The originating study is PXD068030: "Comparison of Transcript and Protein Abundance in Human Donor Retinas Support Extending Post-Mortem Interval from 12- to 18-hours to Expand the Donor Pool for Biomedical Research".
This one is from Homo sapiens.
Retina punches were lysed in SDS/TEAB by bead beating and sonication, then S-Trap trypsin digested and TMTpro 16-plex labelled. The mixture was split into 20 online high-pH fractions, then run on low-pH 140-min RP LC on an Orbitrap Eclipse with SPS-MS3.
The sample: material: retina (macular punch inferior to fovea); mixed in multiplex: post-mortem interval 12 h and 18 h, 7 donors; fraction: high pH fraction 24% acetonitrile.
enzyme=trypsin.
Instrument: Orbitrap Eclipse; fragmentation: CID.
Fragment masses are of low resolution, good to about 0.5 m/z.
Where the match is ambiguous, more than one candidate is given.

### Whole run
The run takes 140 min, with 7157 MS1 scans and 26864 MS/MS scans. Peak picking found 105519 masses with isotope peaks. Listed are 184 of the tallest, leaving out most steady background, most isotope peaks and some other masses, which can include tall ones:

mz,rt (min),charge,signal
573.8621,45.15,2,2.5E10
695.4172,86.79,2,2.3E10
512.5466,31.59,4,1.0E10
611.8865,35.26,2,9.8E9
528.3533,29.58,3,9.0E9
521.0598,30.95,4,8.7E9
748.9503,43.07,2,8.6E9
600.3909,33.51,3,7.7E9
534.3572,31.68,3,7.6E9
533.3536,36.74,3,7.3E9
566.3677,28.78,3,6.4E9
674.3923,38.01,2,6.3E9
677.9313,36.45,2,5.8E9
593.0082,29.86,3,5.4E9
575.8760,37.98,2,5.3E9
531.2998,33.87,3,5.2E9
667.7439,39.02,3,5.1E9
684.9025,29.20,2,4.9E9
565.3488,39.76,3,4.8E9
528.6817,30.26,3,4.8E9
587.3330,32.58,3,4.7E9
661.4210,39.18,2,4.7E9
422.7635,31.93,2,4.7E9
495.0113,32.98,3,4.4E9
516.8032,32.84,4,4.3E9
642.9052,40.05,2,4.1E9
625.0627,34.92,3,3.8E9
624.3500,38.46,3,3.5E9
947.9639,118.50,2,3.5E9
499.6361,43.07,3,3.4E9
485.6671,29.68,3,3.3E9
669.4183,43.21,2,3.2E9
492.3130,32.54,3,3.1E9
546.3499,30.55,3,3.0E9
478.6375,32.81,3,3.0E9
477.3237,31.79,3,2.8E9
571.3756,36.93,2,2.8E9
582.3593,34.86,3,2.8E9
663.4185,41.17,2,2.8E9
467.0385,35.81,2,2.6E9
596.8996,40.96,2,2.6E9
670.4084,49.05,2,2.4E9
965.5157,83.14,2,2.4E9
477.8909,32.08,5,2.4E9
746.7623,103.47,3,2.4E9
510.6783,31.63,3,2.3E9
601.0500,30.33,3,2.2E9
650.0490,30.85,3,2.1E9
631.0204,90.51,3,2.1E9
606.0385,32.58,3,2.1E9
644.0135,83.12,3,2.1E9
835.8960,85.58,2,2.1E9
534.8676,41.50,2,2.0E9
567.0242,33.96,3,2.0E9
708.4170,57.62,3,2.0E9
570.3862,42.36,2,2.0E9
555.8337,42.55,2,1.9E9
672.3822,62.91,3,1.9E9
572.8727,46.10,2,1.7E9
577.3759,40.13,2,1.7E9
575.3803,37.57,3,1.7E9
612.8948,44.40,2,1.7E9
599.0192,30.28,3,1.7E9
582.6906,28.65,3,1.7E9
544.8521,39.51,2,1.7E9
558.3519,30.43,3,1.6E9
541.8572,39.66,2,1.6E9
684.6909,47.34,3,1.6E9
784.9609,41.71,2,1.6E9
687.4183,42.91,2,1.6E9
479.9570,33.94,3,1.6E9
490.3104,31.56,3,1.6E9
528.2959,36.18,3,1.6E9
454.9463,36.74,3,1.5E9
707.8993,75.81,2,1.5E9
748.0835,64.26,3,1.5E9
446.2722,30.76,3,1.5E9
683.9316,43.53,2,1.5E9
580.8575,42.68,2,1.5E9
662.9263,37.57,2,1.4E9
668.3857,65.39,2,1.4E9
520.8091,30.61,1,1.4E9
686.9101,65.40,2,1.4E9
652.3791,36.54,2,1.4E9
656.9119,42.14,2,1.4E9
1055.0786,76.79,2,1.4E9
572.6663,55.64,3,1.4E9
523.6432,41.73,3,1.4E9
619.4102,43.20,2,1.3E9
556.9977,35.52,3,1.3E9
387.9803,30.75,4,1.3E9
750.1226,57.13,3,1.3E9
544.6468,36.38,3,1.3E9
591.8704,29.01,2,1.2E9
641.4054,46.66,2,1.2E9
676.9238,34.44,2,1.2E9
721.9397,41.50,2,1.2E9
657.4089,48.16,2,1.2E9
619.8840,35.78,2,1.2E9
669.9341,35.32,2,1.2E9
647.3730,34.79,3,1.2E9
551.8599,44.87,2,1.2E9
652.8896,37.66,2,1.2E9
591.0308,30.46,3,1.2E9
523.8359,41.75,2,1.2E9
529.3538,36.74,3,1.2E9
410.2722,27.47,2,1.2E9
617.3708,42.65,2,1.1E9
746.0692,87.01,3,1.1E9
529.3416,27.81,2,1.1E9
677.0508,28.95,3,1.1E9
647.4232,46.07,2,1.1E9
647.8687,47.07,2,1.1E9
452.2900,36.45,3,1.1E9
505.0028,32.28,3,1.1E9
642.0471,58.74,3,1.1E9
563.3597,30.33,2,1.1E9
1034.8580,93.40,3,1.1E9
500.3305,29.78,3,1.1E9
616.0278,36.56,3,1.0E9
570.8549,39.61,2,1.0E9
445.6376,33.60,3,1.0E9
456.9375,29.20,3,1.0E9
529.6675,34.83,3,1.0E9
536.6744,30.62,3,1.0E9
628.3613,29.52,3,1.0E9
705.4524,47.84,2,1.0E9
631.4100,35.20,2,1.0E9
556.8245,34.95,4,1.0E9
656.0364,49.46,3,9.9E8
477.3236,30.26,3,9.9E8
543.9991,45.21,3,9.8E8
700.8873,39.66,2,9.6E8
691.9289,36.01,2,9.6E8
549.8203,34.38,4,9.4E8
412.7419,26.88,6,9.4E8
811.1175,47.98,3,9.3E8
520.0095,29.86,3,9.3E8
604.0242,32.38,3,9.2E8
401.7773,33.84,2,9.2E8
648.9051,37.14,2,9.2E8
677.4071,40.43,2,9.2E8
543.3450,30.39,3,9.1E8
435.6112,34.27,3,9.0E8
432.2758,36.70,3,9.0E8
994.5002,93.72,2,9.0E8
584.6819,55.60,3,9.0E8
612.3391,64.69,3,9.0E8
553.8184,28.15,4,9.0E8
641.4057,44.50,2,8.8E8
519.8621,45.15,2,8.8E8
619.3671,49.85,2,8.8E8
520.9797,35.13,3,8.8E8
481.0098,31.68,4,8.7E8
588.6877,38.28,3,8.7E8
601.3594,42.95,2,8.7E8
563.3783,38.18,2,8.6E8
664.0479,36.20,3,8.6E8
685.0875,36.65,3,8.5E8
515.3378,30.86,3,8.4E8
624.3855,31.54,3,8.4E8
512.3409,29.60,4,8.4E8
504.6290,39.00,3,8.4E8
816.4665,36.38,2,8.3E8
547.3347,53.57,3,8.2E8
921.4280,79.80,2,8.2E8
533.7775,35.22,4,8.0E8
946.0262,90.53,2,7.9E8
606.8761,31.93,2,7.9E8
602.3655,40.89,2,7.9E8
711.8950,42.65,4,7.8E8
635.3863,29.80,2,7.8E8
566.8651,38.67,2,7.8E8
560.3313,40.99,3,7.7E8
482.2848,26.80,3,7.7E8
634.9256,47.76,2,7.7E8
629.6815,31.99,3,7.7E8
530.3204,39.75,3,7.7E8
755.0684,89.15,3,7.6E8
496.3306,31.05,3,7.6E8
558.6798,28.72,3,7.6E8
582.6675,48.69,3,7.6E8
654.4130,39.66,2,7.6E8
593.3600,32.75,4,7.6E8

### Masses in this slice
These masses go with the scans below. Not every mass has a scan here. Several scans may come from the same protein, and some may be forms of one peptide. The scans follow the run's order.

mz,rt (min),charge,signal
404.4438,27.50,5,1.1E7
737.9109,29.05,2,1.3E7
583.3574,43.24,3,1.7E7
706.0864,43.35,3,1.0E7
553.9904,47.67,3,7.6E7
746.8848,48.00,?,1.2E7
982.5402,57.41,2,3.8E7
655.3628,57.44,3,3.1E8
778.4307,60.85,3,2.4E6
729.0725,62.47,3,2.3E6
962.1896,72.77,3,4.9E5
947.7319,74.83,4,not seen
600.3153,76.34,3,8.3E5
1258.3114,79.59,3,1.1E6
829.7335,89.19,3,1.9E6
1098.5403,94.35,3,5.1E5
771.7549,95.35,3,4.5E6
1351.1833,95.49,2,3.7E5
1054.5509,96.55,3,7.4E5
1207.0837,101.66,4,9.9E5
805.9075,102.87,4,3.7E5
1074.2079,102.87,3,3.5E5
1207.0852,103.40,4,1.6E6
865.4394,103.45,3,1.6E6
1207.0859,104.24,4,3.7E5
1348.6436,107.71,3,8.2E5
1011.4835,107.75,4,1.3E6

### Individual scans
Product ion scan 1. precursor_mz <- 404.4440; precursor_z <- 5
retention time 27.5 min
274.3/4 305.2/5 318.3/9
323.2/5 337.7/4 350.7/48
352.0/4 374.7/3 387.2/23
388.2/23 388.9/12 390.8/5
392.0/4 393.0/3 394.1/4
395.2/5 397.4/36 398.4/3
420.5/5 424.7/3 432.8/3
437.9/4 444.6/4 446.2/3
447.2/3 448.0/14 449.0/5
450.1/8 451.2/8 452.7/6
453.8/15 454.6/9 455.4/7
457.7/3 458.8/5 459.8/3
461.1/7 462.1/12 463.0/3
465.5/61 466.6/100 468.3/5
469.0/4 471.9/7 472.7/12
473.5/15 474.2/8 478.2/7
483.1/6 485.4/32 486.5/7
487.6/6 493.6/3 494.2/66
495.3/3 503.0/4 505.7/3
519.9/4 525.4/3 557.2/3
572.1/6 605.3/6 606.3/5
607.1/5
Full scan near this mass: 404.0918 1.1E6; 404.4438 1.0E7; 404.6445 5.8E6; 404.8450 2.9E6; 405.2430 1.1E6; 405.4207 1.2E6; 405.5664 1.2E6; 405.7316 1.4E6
Annotated peaks: no assignments
Candidates, best first: unassigned

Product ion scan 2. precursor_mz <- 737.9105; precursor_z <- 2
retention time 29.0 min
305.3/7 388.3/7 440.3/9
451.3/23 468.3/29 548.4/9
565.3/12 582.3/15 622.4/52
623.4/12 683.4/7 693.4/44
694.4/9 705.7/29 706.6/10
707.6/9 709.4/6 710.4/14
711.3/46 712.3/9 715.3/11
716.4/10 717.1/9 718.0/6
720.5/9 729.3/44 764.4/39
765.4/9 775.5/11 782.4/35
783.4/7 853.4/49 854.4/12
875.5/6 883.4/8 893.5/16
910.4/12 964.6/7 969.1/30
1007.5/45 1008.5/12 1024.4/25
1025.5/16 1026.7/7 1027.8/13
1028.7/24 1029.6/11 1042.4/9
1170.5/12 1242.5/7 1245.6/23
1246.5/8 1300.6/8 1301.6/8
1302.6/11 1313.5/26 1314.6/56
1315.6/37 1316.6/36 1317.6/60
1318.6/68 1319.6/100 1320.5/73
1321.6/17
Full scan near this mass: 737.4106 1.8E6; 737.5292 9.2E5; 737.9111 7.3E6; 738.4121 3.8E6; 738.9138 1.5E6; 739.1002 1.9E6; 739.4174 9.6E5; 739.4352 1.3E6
Annotated peaks:
- y1, 451.3
- y2, 565.3
- y3, 622.4
- y4, 693.4
- y5, 764.4
- y6, 893.5
- y7, 1007.5
- b1, 468.3
- b2, 582.3
- b3, 711.3
- b4, 782.4
- b5, 853.4
- b6, 910.4
- b7, 1024.4
- y2-NH3, 548.4
- y6-H2O, 875.5
- a1, 440.3
- a3, 683.4
- precursor-H2O 2+, 729.3
- y3 13C, 623.4
- b3 13C, 712.3
- b4 13C, 783.4
- b5 13C, 854.4
- y7 13C, 1008.5
- b7 13C, 1025.5
Candidates, best first:
* [+304.2071]-YNEAAGNK[+304.2071], 99%

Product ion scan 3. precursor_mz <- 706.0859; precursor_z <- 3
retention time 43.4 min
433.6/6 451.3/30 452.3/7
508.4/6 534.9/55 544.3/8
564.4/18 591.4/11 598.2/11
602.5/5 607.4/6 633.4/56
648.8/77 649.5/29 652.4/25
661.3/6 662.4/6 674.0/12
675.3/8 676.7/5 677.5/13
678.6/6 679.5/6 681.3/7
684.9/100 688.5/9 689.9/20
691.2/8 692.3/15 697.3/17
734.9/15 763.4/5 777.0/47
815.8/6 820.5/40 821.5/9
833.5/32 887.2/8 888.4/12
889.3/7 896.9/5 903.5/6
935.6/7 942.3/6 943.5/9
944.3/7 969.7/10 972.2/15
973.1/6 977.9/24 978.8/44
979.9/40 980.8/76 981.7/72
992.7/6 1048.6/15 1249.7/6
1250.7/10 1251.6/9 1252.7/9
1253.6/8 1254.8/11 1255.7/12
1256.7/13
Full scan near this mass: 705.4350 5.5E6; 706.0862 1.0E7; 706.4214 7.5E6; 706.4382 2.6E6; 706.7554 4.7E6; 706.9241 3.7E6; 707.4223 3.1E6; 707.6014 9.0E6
Annotated peaks:
- y1, 451.3
- y2, 564.4
- y3, 692.3
- y4, 763.4
- y5, 820.5
- y7, 1048.6
- y9, 1250.7
- b4 2+, 534.9
- b5 2+, 591.4
- b6 2+, 648.8
- b7 2+, 677.5
- b9 2+, 777.0
- b10 2+, 833.5
- y1 13C, 452.3
- y5 13C, 821.5
- y9 13C, 1251.6
Candidates, best first:
* [+304.2071]-K[+304.2071]ESDLN[+0.9840]GAQIK[+304.2071], 99%

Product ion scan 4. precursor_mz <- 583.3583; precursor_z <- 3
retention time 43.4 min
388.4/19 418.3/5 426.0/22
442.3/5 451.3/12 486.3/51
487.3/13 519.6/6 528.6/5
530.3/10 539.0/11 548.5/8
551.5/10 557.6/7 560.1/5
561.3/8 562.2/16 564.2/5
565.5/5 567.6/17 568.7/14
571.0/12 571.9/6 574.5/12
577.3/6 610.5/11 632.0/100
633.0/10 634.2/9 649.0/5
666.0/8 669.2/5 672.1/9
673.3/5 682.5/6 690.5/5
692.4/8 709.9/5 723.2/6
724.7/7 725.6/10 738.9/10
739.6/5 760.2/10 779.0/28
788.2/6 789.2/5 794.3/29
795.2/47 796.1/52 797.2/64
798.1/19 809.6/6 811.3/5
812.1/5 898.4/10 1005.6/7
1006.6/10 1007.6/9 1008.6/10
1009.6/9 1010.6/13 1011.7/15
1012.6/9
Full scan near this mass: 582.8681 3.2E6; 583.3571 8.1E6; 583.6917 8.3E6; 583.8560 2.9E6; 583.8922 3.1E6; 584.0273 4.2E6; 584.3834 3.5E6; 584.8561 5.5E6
Annotated peaks:
- y4, 486.3
- y8, 898.4
- y9 2+, 666.0
- b1, 418.3
- b2 2+, 426.0
- b4 2+, 539.0
- b5 2+, 574.5
- b6 2+, 632.0
- b7 2+, 682.5
- b8 2+, 738.9
- y4 13C, 487.3
Candidates, best first:
* [+304.2071]-LK[+304.2071]PEADTLPR, 95%

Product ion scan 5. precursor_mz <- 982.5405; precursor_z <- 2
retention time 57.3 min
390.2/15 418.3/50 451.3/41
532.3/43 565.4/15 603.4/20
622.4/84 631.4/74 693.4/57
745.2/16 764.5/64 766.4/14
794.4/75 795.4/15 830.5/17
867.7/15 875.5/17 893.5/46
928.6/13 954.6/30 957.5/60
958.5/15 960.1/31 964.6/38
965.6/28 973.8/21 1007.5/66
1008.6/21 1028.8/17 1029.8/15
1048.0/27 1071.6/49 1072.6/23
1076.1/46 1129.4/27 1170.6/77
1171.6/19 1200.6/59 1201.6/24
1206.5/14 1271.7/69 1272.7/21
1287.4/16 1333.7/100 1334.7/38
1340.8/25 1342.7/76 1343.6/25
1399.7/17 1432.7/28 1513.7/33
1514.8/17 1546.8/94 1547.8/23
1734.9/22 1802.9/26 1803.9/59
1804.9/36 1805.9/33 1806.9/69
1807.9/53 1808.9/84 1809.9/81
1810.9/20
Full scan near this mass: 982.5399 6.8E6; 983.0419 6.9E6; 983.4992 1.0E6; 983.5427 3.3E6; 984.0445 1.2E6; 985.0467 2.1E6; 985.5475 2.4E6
Compared with scan 2, the neutral mass is about 489.26 Da heavier. Shared peaks include that scan's y1, y2, y3, y4, y5, y6 and y7. Shifted by that mass: that scan's b1 to 957.5 (b5 here), b2 to 1071.6 (b6 here), b3 to 1200.6 (b7 here), b4 to 1271.7 (b8 here), b5 to 1342.7 (b9 here).
Annotated peaks:
- y1, 451.3
- y2, 565.4
- y3, 622.4
- y4, 693.4
- y5, 764.5
- y6, 893.5
- y7, 1007.5
- y8, 1170.6
- y9, 1333.7
- y10, 1432.7
- y11, 1546.8
- b1, 418.3
- b2, 532.3
- b3, 631.4
- b4, 794.4
- b5, 957.5
- b6, 1071.6
- b7, 1200.6
- b8, 1271.7
- b9, 1342.7
- b10, 1399.7
- b11, 1513.7
- y6-H2O, 875.5
- a1, 390.2
- a3, 603.4
- a4, 766.4
- precursor-H2O 2+, 973.8
- b4 13C, 795.4
- b5 13C, 958.5
- y7 13C, 1008.6
- b6 13C, 1072.6
- y8 13C, 1171.6
- b7 13C, 1201.6
- b8 13C, 1272.7
- y9 13C, 1334.7
- b9 13C, 1343.6
- b11 13C, 1514.8
- y11 13C, 1547.8
Candidates, best first:
* [+304.2071]-INVYYNEAAGNK[+304.2071], 99%

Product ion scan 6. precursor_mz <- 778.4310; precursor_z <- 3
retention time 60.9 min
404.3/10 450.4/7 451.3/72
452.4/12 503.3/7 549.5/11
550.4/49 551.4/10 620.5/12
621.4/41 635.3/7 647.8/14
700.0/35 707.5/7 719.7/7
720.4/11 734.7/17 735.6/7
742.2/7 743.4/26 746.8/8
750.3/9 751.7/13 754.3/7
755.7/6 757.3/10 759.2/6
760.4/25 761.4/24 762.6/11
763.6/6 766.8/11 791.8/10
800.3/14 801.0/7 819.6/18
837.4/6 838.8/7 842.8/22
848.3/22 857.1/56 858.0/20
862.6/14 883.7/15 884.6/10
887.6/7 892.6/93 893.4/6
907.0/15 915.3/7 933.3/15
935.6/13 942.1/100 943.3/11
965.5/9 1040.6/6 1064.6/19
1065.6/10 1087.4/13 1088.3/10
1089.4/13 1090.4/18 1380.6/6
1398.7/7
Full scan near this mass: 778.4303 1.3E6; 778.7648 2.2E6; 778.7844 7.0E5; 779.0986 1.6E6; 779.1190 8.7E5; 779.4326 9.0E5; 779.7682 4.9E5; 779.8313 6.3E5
Annotated peaks:
- y1, 451.3
- y2, 550.4
- y3, 621.4
- y7, 935.6
- y12 2+, 720.4
- b1, 404.3
- b2, 503.3
- b4, 750.3
- b5, 837.4
- b8, 1064.6
- b11, 1398.7
- b11 2+, 700.0
- b12 2+, 743.4
- b14 2+, 800.3
- b15 2+, 857.1
- b16 2+, 892.6
- b17 2+, 942.1
- y16-H2O 2+, 907.0
- b7 or y17 2+, 965.5
- y1 13C, 452.4
- y2 13C, 551.4
- b8 13C, 1065.6
Candidates, best first:
* [+304.2071]-VVC[+57.0215]SSGAVGNYSGGLAVK[+304.2071], 99%

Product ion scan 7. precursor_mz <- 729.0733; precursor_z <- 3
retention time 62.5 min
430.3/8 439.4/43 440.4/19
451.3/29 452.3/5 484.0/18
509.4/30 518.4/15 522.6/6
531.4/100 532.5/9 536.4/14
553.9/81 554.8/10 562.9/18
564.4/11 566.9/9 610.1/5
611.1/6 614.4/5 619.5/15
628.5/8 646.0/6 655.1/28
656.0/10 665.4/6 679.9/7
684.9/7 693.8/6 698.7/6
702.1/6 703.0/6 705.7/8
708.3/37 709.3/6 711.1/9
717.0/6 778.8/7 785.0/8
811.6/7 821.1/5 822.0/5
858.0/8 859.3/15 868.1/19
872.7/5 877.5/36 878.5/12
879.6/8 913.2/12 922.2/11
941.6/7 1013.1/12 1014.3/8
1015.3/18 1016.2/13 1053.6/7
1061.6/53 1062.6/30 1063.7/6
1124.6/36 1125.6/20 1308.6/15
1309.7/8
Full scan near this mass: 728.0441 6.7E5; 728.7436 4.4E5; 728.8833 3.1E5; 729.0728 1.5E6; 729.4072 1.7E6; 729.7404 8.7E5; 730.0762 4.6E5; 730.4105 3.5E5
Annotated peaks:
- y1, 451.3
- y2, 564.4
- y3, 665.4
- y5, 877.5
- y5 2+, 439.4
- y7, 1061.6
- y7 2+, 531.4
- y8 2+, 566.9
- b6 2+, 484.0
- b7, 1053.6
- b8, 1124.6
- b8 2+, 562.9
- b9 2+, 619.5
- b10, 1308.6
- b10 2+, 655.1
- b13 2+, 811.6
- b14 2+, 868.1
- b7-H2O 2+, 518.4
- b8-H2O 2+, 553.9
- y1 13C, 452.3
- y5 13C, 878.5
- y7 13C, 1062.6
- b8 13C, 1125.6
- b10 13C, 1309.7
Candidates, best first:
* [+304.2071]-ADLQFSSAP[+15.9949]APDTLK[+304.2071], 75%

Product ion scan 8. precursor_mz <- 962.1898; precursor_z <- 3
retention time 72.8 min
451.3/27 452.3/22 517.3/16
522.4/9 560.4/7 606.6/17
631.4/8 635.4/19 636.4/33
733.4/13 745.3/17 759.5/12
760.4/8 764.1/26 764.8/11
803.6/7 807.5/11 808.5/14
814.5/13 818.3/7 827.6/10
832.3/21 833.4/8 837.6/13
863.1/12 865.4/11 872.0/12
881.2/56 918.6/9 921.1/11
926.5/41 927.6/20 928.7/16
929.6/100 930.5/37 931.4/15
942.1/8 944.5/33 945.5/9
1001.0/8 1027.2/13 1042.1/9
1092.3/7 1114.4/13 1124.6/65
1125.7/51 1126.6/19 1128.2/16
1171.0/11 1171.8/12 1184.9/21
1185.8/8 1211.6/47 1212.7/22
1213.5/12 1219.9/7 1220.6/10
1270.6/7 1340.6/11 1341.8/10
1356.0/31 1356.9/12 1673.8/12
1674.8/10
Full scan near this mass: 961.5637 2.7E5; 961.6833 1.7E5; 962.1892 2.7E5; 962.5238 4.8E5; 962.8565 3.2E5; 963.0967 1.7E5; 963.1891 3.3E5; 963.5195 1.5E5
Annotated peaks:
- y5, 517.3
- y9, 926.5
- y11, 1124.6
- y12, 1211.6
- y13, 1340.6
- b3, 560.4
- b4, 631.4
- b5, 759.5
- b14, 1673.8
- b14 2+, 837.6
- b15 2+, 881.2
- b20 2+, 1128.2
- b21 2+, 1184.9
- b22 2+, 1220.6
- b23 2+, 1270.6
- b25 2+, 1356.0
- b13-H2O 2+, 764.1
- b7 or b16 2+, 929.6
- b5 13C, 760.4
- y9 13C, 927.6
- y13 13C, 1341.8
- b14 13C, 1674.8
Candidates, best first:
* [+304.2071]-ALAAQGLPVSC[+57.0215]TAESPTPQALATGIR, 90%

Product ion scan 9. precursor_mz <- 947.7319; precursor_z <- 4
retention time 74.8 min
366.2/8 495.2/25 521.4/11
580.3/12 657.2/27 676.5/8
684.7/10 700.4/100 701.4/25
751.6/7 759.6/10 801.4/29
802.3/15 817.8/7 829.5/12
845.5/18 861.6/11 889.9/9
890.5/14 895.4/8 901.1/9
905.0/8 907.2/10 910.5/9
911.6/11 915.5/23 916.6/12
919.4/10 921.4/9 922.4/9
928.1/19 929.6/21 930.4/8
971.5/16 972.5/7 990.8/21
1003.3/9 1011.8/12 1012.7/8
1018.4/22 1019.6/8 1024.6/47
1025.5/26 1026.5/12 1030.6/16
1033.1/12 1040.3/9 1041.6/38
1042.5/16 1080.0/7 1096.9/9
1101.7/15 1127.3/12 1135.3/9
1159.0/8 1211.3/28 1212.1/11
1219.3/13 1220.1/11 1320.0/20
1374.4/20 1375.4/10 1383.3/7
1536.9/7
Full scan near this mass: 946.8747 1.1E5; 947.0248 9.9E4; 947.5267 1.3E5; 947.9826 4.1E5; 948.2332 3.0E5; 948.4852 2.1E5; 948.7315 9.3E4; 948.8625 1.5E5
Annotated peaks:
- y6, 700.4
- y7, 801.4
- y9, 971.5
- y22 2+, 1127.3
- y24 2+, 1211.3
- y28 2+, 1374.4
- b3, 580.3
- b6, 845.5
- b8, 1041.6
- b8-NH3, 1024.6
- y6 13C, 701.4
- y7 13C, 802.3
- y9 13C, 972.5
- b8-NH3 13C, 1025.5
- b8 13C, 1042.5
Candidates, best first:
* [+304.2071]-GAM[+15.9949]PPAPVPAGTPAPPGPATM[+15.9949]MPDGTLGLTPPTTER, 40%
* [+304.2071]-GAM[+15.9949]PPAPVPAGTPAPPGPATMM[+15.9949]PDGTLGLTPPTTER, 20%

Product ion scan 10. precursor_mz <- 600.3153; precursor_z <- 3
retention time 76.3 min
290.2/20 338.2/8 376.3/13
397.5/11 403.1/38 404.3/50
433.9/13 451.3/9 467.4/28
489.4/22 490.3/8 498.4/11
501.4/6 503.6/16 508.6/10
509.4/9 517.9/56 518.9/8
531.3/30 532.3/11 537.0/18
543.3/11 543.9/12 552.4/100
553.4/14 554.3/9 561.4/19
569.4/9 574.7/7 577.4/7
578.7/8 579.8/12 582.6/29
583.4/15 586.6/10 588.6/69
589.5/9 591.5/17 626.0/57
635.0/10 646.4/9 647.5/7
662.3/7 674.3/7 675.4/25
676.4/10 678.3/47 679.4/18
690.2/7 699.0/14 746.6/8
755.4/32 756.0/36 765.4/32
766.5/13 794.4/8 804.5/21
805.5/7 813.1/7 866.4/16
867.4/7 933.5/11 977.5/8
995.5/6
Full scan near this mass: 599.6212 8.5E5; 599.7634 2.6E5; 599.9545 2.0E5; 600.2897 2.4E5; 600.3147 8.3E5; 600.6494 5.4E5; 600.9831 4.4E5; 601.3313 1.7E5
Annotated peaks:
- y2, 290.2
- y4, 531.3
- y5, 678.3
- y6, 765.4
- y7, 866.4
- y7 2+, 433.9
- y8, 995.5
- y8 2+, 498.4
- b1, 376.3
- b2, 489.4
- b3, 675.4
- b4, 804.5
- b5, 933.5
- b6 2+, 517.9
- b7 2+, 561.4
- b8 2+, 635.0
- b9 2+, 699.0
- b10 2+, 755.4
- b11 2+, 813.1
- y8-H2O, 977.5
- b7-H2O 2+, 552.4
- b8-H2O 2+, 626.0
- b10-H2O 2+, 746.6
- y3 or b4 2+, 403.1
- b2 13C, 490.3
- y4 13C, 532.3
- b3 13C, 676.4
- y5 13C, 679.4
- y6 13C, 766.5
- b4 13C, 805.5
- y7 13C, 867.4
Candidates, best first:
* [+304.2071]-ALWEETSFQLDR, 99%

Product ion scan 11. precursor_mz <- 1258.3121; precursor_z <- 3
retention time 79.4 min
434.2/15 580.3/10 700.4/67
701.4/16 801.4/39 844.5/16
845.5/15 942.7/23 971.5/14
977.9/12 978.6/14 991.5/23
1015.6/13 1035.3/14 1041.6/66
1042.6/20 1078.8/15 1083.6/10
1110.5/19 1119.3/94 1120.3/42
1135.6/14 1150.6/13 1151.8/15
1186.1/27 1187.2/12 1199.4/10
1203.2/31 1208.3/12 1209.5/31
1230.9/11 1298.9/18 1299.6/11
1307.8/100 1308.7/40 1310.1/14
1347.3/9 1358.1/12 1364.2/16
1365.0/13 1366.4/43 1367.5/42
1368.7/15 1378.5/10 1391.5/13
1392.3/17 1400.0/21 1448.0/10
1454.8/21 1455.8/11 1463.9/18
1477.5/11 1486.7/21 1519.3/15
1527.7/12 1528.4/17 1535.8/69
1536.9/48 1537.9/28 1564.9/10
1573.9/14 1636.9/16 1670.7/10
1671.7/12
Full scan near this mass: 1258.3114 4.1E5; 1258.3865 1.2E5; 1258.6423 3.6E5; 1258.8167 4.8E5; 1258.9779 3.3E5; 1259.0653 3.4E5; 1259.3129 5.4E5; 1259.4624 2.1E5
Annotated peaks:
- y6, 700.4
- y7, 801.4
- y9, 971.5
- y14, 1454.8
- y22 2+, 1119.3
- y24 2+, 1203.2
- y28 2+, 1366.4
- y34 2+, 1670.7
- b3, 580.3
- b8, 1041.6
- b14, 1535.8
- b18 2+, 942.7
- b23 2+, 1208.3
- b22-H2O 2+, 1150.6
- b27-H2O 2+, 1392.3
- b29-H2O 2+, 1477.5
- y6 13C, 701.4
- b8 13C, 1042.6
- y14 13C, 1455.8
Candidates, best first:
* [+304.2071]-GAM[+15.9949]PPAPVPAGTPAPPGPATMMPDGTLGLTPPTTER via the M+1 peak, 85%

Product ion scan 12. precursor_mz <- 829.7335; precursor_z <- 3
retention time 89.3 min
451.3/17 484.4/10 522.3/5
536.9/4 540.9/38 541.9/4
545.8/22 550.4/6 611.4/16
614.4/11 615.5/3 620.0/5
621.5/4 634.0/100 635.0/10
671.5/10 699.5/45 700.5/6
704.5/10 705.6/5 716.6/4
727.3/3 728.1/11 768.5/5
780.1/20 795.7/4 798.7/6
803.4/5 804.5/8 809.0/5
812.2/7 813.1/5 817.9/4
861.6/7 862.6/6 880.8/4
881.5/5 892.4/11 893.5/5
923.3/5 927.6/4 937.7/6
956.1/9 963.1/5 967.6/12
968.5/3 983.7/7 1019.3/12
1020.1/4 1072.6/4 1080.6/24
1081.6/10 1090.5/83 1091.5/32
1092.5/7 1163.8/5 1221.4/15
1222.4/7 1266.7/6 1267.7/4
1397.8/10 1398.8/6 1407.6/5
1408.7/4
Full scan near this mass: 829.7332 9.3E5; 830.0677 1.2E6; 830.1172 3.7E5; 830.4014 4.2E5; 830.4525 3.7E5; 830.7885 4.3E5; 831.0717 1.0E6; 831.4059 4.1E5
Annotated peaks:
- y8, 892.4
- y10, 1090.5
- y10 2+, 545.8
- y11, 1221.4
- y11 2+, 611.4
- y12, 1407.6
- y12 2+, 704.5
- y17 2+, 963.1
- b5, 804.5
- b6, 967.6
- b6 2+, 484.4
- b7, 1080.6
- b7 2+, 540.9
- b8, 1266.7
- b8 2+, 634.0
- b9, 1397.8
- b9 2+, 699.5
- y8 13C, 893.5
- b6 13C, 968.5
- b7 13C, 1081.6
- y10 13C, 1091.5
- y11 13C, 1222.4
- b8 13C, 1267.7
- b9 13C, 1398.8
- y12 13C, 1408.7
Candidates, best first:
* [+304.2071]-EEGLAYIWMPTPDMSTEGR, 99%

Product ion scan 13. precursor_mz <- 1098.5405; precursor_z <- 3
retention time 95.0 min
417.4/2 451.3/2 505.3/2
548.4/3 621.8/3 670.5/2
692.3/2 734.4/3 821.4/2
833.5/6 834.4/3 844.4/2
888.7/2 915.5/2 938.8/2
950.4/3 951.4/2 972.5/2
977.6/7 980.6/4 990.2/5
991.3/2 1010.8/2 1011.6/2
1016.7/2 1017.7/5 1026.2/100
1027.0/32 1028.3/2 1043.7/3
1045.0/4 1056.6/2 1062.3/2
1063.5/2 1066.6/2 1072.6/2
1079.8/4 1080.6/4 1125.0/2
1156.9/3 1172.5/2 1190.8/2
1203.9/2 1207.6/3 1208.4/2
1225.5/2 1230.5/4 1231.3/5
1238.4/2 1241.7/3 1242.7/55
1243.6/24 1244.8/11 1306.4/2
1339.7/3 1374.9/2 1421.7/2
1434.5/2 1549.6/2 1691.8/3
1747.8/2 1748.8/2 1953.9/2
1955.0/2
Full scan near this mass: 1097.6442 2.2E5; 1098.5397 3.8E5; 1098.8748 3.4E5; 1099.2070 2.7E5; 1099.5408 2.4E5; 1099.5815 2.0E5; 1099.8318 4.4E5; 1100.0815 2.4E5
Annotated peaks:
- y5, 692.3
- y6, 821.4
- y7, 950.4
- y9, 1207.6
- y10, 1306.4
- y12, 1549.6
- y16, 1953.9
- y16 2+, 977.6
- y17 2+, 1026.2
- y19 2+, 1156.9
- y20 2+, 1230.5
- b4, 734.4
- b5, 833.5
- b6, 980.6
- b8, 1242.7
- b9, 1339.7
- b16 2+, 1043.7
- b5 13C, 834.4
- y7 13C, 951.4
- y9 13C, 1208.4
- b8 13C, 1243.6
- y16 13C, 1955.0
Candidates, best first:
* [+304.2071]-TLNTVFDFPPPPLDQVQEEEC[+57.0215]EVER via the M+1 peak, 99%

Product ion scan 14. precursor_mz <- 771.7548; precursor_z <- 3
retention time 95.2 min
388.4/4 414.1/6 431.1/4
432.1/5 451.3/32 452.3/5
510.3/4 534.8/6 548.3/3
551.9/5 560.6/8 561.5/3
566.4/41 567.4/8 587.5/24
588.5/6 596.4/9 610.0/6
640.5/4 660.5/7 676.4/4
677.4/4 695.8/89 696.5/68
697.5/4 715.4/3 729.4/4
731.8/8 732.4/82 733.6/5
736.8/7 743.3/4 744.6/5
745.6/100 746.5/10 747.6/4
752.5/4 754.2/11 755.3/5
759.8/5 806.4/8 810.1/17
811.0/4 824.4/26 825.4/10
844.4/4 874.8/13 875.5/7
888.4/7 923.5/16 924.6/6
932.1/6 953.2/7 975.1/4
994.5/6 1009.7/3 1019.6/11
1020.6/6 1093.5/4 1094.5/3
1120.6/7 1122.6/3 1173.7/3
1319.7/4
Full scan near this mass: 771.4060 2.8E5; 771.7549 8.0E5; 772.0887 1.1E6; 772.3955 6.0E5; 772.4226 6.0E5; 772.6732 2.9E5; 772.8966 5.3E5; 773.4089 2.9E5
Annotated peaks:
- y1, 451.3
- y2, 566.4
- y4, 824.4
- y5, 923.5
- y6, 994.5
- y7, 1122.6
- b3, 676.4
- b5, 888.4
- b6, 1019.6
- b7, 1120.6
- b8 2+, 596.4
- b9, 1319.7
- b9 2+, 660.5
- b10 2+, 695.8
- b11 2+, 745.6
- b12 2+, 810.1
- b13 2+, 874.8
- b14 2+, 932.1
- y3-H2O, 677.4
- y4-H2O, 806.4
- b8-H2O, 1173.7
- b8-H2O 2+, 587.5
- y1 13C, 452.3
- y2 13C, 567.4
- y4 13C, 825.4
- y5 13C, 924.6
- b6 13C, 1020.6
Candidates, best first:
* [+304.2071]-IEEVLMTAQAVEEDK[+304.2071], 99%

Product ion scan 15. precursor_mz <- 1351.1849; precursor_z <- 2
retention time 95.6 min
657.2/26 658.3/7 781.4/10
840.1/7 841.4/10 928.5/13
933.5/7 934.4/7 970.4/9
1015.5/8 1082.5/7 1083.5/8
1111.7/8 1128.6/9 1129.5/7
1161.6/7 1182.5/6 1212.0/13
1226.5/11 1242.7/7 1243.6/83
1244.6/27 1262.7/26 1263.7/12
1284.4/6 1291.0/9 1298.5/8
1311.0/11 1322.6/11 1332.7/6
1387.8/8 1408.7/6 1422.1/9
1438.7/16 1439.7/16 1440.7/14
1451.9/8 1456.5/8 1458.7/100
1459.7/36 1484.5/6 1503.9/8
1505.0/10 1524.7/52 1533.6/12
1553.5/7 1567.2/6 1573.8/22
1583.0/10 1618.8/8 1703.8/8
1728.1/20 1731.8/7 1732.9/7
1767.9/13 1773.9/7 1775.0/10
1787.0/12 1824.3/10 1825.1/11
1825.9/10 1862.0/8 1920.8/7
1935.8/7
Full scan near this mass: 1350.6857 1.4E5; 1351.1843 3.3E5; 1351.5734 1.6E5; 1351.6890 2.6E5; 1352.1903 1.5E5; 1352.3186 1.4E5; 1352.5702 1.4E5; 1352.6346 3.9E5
Annotated peaks:
- y8, 934.4
- y11, 1161.6
- y12, 1262.7
- y14, 1458.7
- y15, 1573.8
- y17, 1773.9
- b4, 781.4
- b5, 928.5
- b7, 1128.6
- b8, 1243.6
- b10, 1439.7
- b14, 1767.9
- b7-NH3, 1111.7
- b8-NH3, 1226.5
- b9-H2O, 1322.6
- b7 13C, 1129.5
- y12 13C, 1263.7
- y14 13C, 1459.7
- y17 13C, 1775.0
Candidates, best first:
* [+304.2071]-SNQFFSLDPVTGAVTTAEELDR, 90%

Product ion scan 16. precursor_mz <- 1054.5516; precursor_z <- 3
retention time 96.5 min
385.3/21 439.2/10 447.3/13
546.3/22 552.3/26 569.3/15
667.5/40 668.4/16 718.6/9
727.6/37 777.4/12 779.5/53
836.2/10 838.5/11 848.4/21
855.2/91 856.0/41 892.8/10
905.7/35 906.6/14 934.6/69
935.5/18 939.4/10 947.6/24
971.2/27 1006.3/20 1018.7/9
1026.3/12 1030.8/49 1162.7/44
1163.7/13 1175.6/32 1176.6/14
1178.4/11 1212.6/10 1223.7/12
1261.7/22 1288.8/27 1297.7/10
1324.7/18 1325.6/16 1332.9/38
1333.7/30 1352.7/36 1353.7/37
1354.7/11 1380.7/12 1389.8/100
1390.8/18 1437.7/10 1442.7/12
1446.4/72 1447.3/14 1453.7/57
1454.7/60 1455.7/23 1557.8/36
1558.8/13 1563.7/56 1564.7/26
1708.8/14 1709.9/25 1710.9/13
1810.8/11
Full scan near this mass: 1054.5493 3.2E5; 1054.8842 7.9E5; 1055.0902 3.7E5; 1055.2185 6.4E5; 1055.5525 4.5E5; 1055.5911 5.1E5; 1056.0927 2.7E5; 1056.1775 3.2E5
Annotated peaks:
- y3, 385.3
- y5, 569.3
- y15, 1708.8
- y15 2+, 855.2
- y16 2+, 905.7
- y21 2+, 1162.7
- b4, 838.5
- b5, 939.4
- b9, 1352.7
- b10, 1453.7
- b10 2+, 727.6
- b21 2+, 1332.9
- y5-NH3, 552.3
- a9, 1324.7
- b9 13C, 1353.7
- b10 13C, 1454.7
Candidates, best first:
* [+304.2071]-EEFQTLNSVTPPLDVEEC[+57.0215]SIALLPR, 75%

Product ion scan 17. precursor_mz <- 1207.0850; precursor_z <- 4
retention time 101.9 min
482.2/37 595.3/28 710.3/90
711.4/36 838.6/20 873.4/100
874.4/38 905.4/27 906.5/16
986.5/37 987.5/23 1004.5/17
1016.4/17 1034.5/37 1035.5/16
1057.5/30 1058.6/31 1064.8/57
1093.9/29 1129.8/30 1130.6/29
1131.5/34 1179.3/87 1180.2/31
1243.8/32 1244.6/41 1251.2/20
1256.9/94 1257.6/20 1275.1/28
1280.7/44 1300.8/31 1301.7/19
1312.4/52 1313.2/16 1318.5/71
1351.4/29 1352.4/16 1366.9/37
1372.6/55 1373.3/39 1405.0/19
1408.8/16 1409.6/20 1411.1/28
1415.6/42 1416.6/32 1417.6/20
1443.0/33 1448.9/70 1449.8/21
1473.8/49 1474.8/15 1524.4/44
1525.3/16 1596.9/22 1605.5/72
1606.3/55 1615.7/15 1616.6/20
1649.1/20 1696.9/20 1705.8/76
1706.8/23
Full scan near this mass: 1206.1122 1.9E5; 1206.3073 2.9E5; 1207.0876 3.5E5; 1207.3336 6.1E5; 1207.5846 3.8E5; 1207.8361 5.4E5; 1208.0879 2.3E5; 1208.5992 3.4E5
Annotated peaks:
- y3, 482.2
- y4, 595.3
- y5, 710.3
- y6, 873.4
- y7, 986.5
- y8, 1057.5
- y11, 1415.6
- y13, 1615.7
- y23 2+, 1405.0
- y35 3+, 1373.3
- b6, 905.4
- b7, 1034.5
- b8, 1131.5
- b18 2+, 1129.8
- b19 2+, 1179.3
- b20 2+, 1243.8
- b21 2+, 1300.8
- b22 2+, 1351.4
- b26 2+, 1605.5
- b27 2+, 1649.1
- b28 2+, 1705.8
- y21-H2O 2+, 1275.1
- b23 2+ or b10, 1408.8
- y5 13C, 711.4
- y6 13C, 874.4
- b6 13C, 906.5
- y7 13C, 987.5
- b7 13C, 1035.5
- y11 13C, 1416.6
Candidates, best first:
* [+304.2071]-VSDTVVEPYNATLSVHQLVENTDETYSIDNEALYDIC[+57.0215]FR via the M+1 peak, 70%
* [+304.2071]-VSDTVVEPYNATLSVHQLVEN[+0.9840]TDETYSIDNEALYDIC[+57.0215]FR, 5%
* [+304.2071]-VSDTVVEPYN[+0.9840]ATLSVHQLVENTDETYSIDNEALYDIC[+57.0215]FR, 5%

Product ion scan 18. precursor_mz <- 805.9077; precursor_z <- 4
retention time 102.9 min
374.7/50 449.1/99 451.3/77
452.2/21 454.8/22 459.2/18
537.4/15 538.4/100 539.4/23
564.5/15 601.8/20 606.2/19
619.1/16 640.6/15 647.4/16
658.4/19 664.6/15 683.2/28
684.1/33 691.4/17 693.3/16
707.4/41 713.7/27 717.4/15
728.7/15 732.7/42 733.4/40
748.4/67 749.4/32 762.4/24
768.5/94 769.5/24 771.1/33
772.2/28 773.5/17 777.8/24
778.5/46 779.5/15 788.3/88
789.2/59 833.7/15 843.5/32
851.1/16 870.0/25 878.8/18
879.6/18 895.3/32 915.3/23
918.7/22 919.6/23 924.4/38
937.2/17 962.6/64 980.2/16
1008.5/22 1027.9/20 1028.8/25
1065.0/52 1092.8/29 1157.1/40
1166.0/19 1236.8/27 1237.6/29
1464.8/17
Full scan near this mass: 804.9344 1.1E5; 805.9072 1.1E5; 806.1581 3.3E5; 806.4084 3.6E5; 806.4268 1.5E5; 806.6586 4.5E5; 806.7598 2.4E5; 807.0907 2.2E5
Annotated peaks:
- y1, 451.3
- y2, 538.4
- y4, 748.4
- y4 2+, 374.7
- y5 2+, 454.8
- y11 2+, 843.5
- y12 2+, 878.8
- b10, 1464.8
- b11 2+, 768.5
- b14 2+, 962.6
- b15 2+, 1027.9
- b16 2+, 1092.8
- b17 2+, 1157.1
- y12-H2O 2+, 870.0
- y13-H2O 2+, 919.6
- b8 or b18 2+, 1236.8
- y1 13C, 452.2
- y2 13C, 539.4
- y4 13C, 749.4
Candidates, best first:
* [+304.2071]-LQLLDGEYEVAMQEMEEC[+57.0215]PISK[+304.2071], 90%

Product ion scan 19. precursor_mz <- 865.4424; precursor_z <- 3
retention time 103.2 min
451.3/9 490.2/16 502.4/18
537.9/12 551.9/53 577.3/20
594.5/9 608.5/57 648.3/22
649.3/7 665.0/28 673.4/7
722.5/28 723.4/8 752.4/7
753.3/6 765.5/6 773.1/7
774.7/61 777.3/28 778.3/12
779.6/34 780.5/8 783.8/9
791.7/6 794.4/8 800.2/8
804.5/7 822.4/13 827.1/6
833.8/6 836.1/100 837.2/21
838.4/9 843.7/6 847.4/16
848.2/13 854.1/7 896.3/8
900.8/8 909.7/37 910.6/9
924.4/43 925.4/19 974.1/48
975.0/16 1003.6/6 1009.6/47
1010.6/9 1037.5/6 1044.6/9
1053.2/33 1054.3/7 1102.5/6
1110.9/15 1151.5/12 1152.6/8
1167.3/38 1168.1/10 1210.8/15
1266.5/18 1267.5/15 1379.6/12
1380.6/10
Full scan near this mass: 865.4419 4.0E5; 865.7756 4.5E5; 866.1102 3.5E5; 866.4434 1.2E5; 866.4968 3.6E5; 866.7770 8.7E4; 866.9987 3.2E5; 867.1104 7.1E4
Annotated peaks:
- y4, 490.2
- y5, 577.3
- y6, 648.3
- y7, 777.3
- y8, 924.4
- y9, 1037.5
- y10, 1151.5
- y11, 1266.5
- y12, 1379.6
- b6 2+, 502.4
- b7, 1102.5
- b7 2+, 551.9
- b8 2+, 608.5
- b9 2+, 665.0
- b10 2+, 722.5
- b11 2+, 779.6
- b12 2+, 836.1
- b13 2+, 909.7
- b14 2+, 974.1
- b15 2+, 1009.6
- b16 2+, 1053.2
- b17 2+, 1110.9
- b18 2+, 1167.3
- b19 2+, 1210.8
- y6 13C, 649.3
- y7 13C, 778.3
- y8 13C, 925.4
- y10 13C, 1152.6
- y11 13C, 1267.5
- y12 13C, 1380.6
Candidates, best first:
* [+304.2071]-HDM[+15.9949]IGEVILDNLFEASDLSR, 99%

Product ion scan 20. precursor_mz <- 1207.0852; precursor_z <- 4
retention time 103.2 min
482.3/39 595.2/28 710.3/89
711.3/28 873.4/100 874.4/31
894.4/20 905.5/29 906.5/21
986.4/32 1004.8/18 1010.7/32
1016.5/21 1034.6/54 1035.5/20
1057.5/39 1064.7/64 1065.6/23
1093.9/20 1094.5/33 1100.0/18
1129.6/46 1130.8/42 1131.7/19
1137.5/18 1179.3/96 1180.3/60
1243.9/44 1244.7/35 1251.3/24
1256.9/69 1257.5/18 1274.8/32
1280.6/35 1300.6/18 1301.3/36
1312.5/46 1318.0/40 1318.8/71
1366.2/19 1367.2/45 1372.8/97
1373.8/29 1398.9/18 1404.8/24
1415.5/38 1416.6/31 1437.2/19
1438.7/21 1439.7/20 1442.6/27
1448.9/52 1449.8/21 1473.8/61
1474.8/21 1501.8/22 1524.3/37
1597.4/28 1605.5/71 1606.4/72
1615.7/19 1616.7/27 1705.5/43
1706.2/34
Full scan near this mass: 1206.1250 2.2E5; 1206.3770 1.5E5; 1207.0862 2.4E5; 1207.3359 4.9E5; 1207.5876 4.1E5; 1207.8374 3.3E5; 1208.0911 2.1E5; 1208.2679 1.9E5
Annotated peaks:
- y3, 482.3
- y4, 595.2
- y5, 710.3
- y6, 873.4
- y7, 986.4
- y8, 1057.5
- y10, 1300.6
- y11, 1415.5
- y13, 1615.7
- y16 2+, 1004.8
- y23 2+, 1404.8
- b6, 905.5
- b7, 1034.6
- b18 2+, 1129.6
- b19 2+, 1179.3
- b20 2+, 1243.9
- b26 2+, 1605.5
- b28 2+, 1705.5
- b7-H2O, 1016.5
- y5 13C, 711.3
- y6 13C, 874.4
- b6 13C, 906.5
- b7 13C, 1035.5
- y11 13C, 1416.6
Candidates, best first:
* [+304.2071]-VSDTVVEPYNATLSVHQLVENTDETYSIDNEALYDIC[+57.0215]FR via the M+1 peak, 80%

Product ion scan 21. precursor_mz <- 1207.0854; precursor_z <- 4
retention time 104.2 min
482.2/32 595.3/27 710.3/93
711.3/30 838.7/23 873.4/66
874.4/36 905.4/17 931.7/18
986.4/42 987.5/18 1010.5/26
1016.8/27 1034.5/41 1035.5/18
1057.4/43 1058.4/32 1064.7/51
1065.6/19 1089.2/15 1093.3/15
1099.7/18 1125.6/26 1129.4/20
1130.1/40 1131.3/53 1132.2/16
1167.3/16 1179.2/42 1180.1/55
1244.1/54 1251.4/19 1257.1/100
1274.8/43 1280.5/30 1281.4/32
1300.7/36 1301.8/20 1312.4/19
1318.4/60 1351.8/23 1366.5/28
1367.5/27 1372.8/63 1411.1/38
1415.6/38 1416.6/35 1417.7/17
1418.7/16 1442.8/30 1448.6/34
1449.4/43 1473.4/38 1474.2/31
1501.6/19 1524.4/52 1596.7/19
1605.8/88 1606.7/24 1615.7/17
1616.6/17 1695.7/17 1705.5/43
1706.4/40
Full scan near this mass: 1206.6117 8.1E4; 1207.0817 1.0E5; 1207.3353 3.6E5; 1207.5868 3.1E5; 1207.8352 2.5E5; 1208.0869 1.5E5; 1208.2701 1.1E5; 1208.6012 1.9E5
Annotated peaks:
- y3, 482.2
- y4, 595.3
- y5, 710.3
- y6, 873.4
- y7, 986.4
- y8, 1057.4
- y11, 1415.6
- y13, 1615.7
- b6, 905.4
- b7, 1034.5
- b19 2+, 1179.2
- b20 2+, 1244.1
- b21 2+, 1300.7
- b28 2+, 1705.5
- b24 2+ or y24 2+, 1473.4
- b26-NH3 2+ or b26-H2O 2+, 1596.7
- y5 13C, 711.3
- y6 13C, 874.4
- y7 13C, 987.5
- b7 13C, 1035.5
- y8 13C, 1058.4
- y11 13C, 1416.6
- y13 13C, 1616.6
Candidates, best first:
* [+304.2071]-VSDTVVEPYNATLSVHQLVENTDETYSIDNEALYDIC[+57.0215]FR via the M+1 peak, 60%
* [+304.2071]-VSDTVVEPYN[+0.9840]ATLSVHQLVENTDETYSIDNEALYDIC[+57.0215]FR, 15%
* [+304.2071]-VSDTVVEPYNATLSVHQLVEN[+0.9840]TDETYSIDNEALYDIC[+57.0215]FR, 5%

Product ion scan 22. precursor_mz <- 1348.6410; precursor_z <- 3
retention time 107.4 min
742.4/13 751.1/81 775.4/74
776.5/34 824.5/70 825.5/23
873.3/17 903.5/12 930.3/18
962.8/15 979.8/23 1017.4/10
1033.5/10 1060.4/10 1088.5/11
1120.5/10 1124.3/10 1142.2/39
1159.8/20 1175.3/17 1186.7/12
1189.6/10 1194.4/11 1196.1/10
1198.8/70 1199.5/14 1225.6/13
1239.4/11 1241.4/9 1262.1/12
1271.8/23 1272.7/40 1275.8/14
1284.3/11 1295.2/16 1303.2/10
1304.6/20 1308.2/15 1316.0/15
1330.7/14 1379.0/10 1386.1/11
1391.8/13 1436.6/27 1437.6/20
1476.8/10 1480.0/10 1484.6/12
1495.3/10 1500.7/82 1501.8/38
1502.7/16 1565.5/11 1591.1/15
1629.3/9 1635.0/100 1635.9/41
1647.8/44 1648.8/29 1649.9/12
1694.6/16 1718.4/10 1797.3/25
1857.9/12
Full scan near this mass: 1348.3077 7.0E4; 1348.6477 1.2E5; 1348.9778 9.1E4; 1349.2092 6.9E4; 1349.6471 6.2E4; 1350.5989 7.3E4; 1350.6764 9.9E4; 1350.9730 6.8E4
Annotated peaks:
- y4, 775.4
- y5, 903.5
- y6, 1017.4
- y7, 1088.5
- y8, 1159.8
- y11, 1500.7
- y11 2+, 751.1
- y12, 1647.8
- y12 2+, 824.5
- y17 2+, 1175.3
- y19 2+, 1304.6
- b11, 1436.6
- b13, 1694.6
- b16 2+, 1060.4
- b17 2+, 1142.2
- b18 2+, 1198.8
- b26 2+, 1635.0
- y19-H2O 2+, 1295.2
- b18-H2O 2+, 1189.6
- y4 13C, 776.5
- b11 13C, 1437.6
- y11 13C, 1501.8
- y12 13C, 1648.8
Candidates, best first:
* [+304.2071]-VQTDDGSDAGWEEYFDYIFPEDAANQPNLK[+304.2071] via the M+1 peak, 75%
* [+304.2071]-VQ[+0.9840]TDDGSDAGWEEYFDYIFPEDAANQPNLK[+304.2071], 10%
* [+304.2071]-VQTDDGSDAGWEEYFDYIFPEDAAN[+0.9840]QPNLK[+304.2071], 5%

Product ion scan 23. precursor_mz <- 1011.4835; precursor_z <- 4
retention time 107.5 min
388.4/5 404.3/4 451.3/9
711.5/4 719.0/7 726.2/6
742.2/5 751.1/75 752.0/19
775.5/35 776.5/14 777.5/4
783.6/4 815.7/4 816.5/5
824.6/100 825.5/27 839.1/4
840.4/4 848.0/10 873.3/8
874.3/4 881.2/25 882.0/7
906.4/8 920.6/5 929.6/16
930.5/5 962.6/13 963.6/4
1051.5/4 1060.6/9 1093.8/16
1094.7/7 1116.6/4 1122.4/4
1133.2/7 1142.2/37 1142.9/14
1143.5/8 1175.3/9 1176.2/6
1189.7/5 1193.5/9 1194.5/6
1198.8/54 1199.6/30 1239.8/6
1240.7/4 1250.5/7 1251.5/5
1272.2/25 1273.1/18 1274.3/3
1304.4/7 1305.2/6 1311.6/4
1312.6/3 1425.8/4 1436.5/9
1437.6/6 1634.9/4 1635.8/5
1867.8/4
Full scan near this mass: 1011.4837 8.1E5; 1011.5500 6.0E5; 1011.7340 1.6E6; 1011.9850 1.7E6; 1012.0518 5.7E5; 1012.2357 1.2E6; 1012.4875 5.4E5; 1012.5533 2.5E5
Annotated peaks:
- y1, 451.3
- y4, 775.5
- y4 2+, 388.4
- y11 2+, 751.1
- y12 2+, 824.6
- y13 2+, 881.2
- y14 2+, 962.6
- y16 2+, 1093.8
- y17 2+, 1175.3
- y18 2+, 1239.8
- y19 2+, 1304.4
- y21 2+, 1425.8
- b1, 404.3
- b6, 920.6
- b8, 1122.4
- b9, 1193.5
- b10, 1250.5
- b11, 1436.5
- b13 2+, 848.0
- b14 2+, 929.6
- b16 2+, 1060.6
- b17 2+, 1142.2
- b18 2+, 1198.8
- b19 2+, 1272.2
- b26 2+, 1634.9
- b16-H2O 2+, 1051.5
- b20-H2O 2+, 1311.6
- y4 13C, 776.5
- b9 13C, 1194.5
- b10 13C, 1251.5
- b11 13C, 1437.6
Candidates, best first:
* [+304.2071]-VQTDDGSDAGWEEYFDYIFPEDAANQPNLK[+304.2071], 99%

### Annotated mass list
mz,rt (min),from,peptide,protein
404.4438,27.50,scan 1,no label,-
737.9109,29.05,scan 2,[+304.2071]-YNEAAGNK[+304.2071],TUBB2A
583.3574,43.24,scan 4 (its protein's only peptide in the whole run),[+304.2071]-LK[+304.2071]PEADTLPR,HEPACAM (rests on one peptide)
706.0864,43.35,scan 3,[+304.2071]-K[+304.2071]ESDLN[+0.9840]GAQIK[+304.2071],LMNB1
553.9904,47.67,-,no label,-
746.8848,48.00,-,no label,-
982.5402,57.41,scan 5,[+304.2071]-INVYYNEAAGNK[+304.2071],TUBB2A
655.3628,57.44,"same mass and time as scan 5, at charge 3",[+304.2071]-INVYYNEAAGNK[+304.2071],TUBB2A
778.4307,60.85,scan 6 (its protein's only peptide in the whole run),[+304.2071]-VVC[+57.0215]SSGAVGNYSGGLAVK[+304.2071],MGMT (rests on one peptide)
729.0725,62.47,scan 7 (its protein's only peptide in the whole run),[+304.2071]-ADLQFSSAP[+15.9949]APDTLK[+304.2071] (uncertain),"COL4A4, if the peptide is right (rests on one peptide)"
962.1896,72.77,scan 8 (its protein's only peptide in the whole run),[+304.2071]-ALAAQGLPVSC[+57.0215]TAESPTPQALATGIR,Mgu (rests on one peptide)
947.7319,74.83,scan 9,[+304.2071]-GAM[+15.9949]PPAPVPAGTPAPPGPATM[+15.9949]MPDGTLGLTPPTTER (only a guess),"NONO, if the peptide is right"
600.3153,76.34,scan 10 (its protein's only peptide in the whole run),[+304.2071]-ALWEETSFQLDR,PFAS (rests on one peptide)
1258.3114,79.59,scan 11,[+304.2071]-GAM[+15.9949]PPAPVPAGTPAPPGPATMMPDGTLGLTPPTTER via the M+1 peak,NONO
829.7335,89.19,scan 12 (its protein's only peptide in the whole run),[+304.2071]-EEGLAYIWMPTPDMSTEGR,EPM2A (rests on one peptide)
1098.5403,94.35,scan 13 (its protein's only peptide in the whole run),[+304.2071]-TLNTVFDFPPPPLDQVQEEEC[+57.0215]EVER via the M+1 peak,ARHGEF12 (rests on one peptide)
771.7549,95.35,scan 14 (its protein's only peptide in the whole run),[+304.2071]-IEEVLMTAQAVEEDK[+304.2071],ARHGEF12 (rests on one peptide)
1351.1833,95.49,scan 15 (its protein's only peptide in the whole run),[+304.2071]-SNQFFSLDPVTGAVTTAEELDR,CELSR2 (rests on one peptide)
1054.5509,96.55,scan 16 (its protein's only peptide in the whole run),[+304.2071]-EEFQTLNSVTPPLDVEEC[+57.0215]SIALLPR (uncertain),"PTPRU, if the peptide is right (rests on one peptide)"
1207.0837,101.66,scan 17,[+304.2071]-VSDTVVEPYNATLSVHQLVENTDETYSIDNEALYDIC[+57.0215]FR via the M+1 peak (modification uncertain),TUBB2A
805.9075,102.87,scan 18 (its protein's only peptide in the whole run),[+304.2071]-LQLLDGEYEVAMQEMEEC[+57.0215]PISK[+304.2071],SUZ12 (rests on one peptide)
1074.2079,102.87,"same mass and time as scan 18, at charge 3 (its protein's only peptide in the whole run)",[+304.2071]-LQLLDGEYEVAMQEMEEC[+57.0215]PISK[+304.2071],SUZ12 (rests on one peptide)
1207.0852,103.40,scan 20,[+304.2071]-VSDTVVEPYNATLSVHQLVENTDETYSIDNEALYDIC[+57.0215]FR via the M+1 peak (uncertain),"TUBB2A, if the peptide is right"
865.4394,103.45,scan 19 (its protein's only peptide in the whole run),[+304.2071]-HDM[+15.9949]IGEVILDNLFEASDLSR,SYT6 (rests on one peptide)
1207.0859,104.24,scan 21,[+304.2071]-VSDTVVEPYNATLSVHQLVENTDETYSIDNEALYDIC[+57.0215]FR via the M+1 peak (modification uncertain),TUBB2A
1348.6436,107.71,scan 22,[+304.2071]-VQTDDGSDAGWEEYFDYIFPEDAANQPNLK[+304.2071] via the M+1 peak (uncertain),CRNKL1
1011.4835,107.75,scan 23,[+304.2071]-VQTDDGSDAGWEEYFDYIFPEDAANQPNLK[+304.2071],CRNKL1

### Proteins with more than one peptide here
- Scans 2, 5, 17 and 21: 3 peptides of Tubulin beta-2A chain (TUBB2A, Q13885). These scans cover residues 47-58 and 175-213 of its 445 residues. Scan 20 may belong here too.
- Scans 13 and 14: 2 peptides of Rho guanine nucleotide exchange factor 12 (ARHGEF12, Q9NZN5). These scans cover residues 526-540 and 706-730 of its 1544 residues.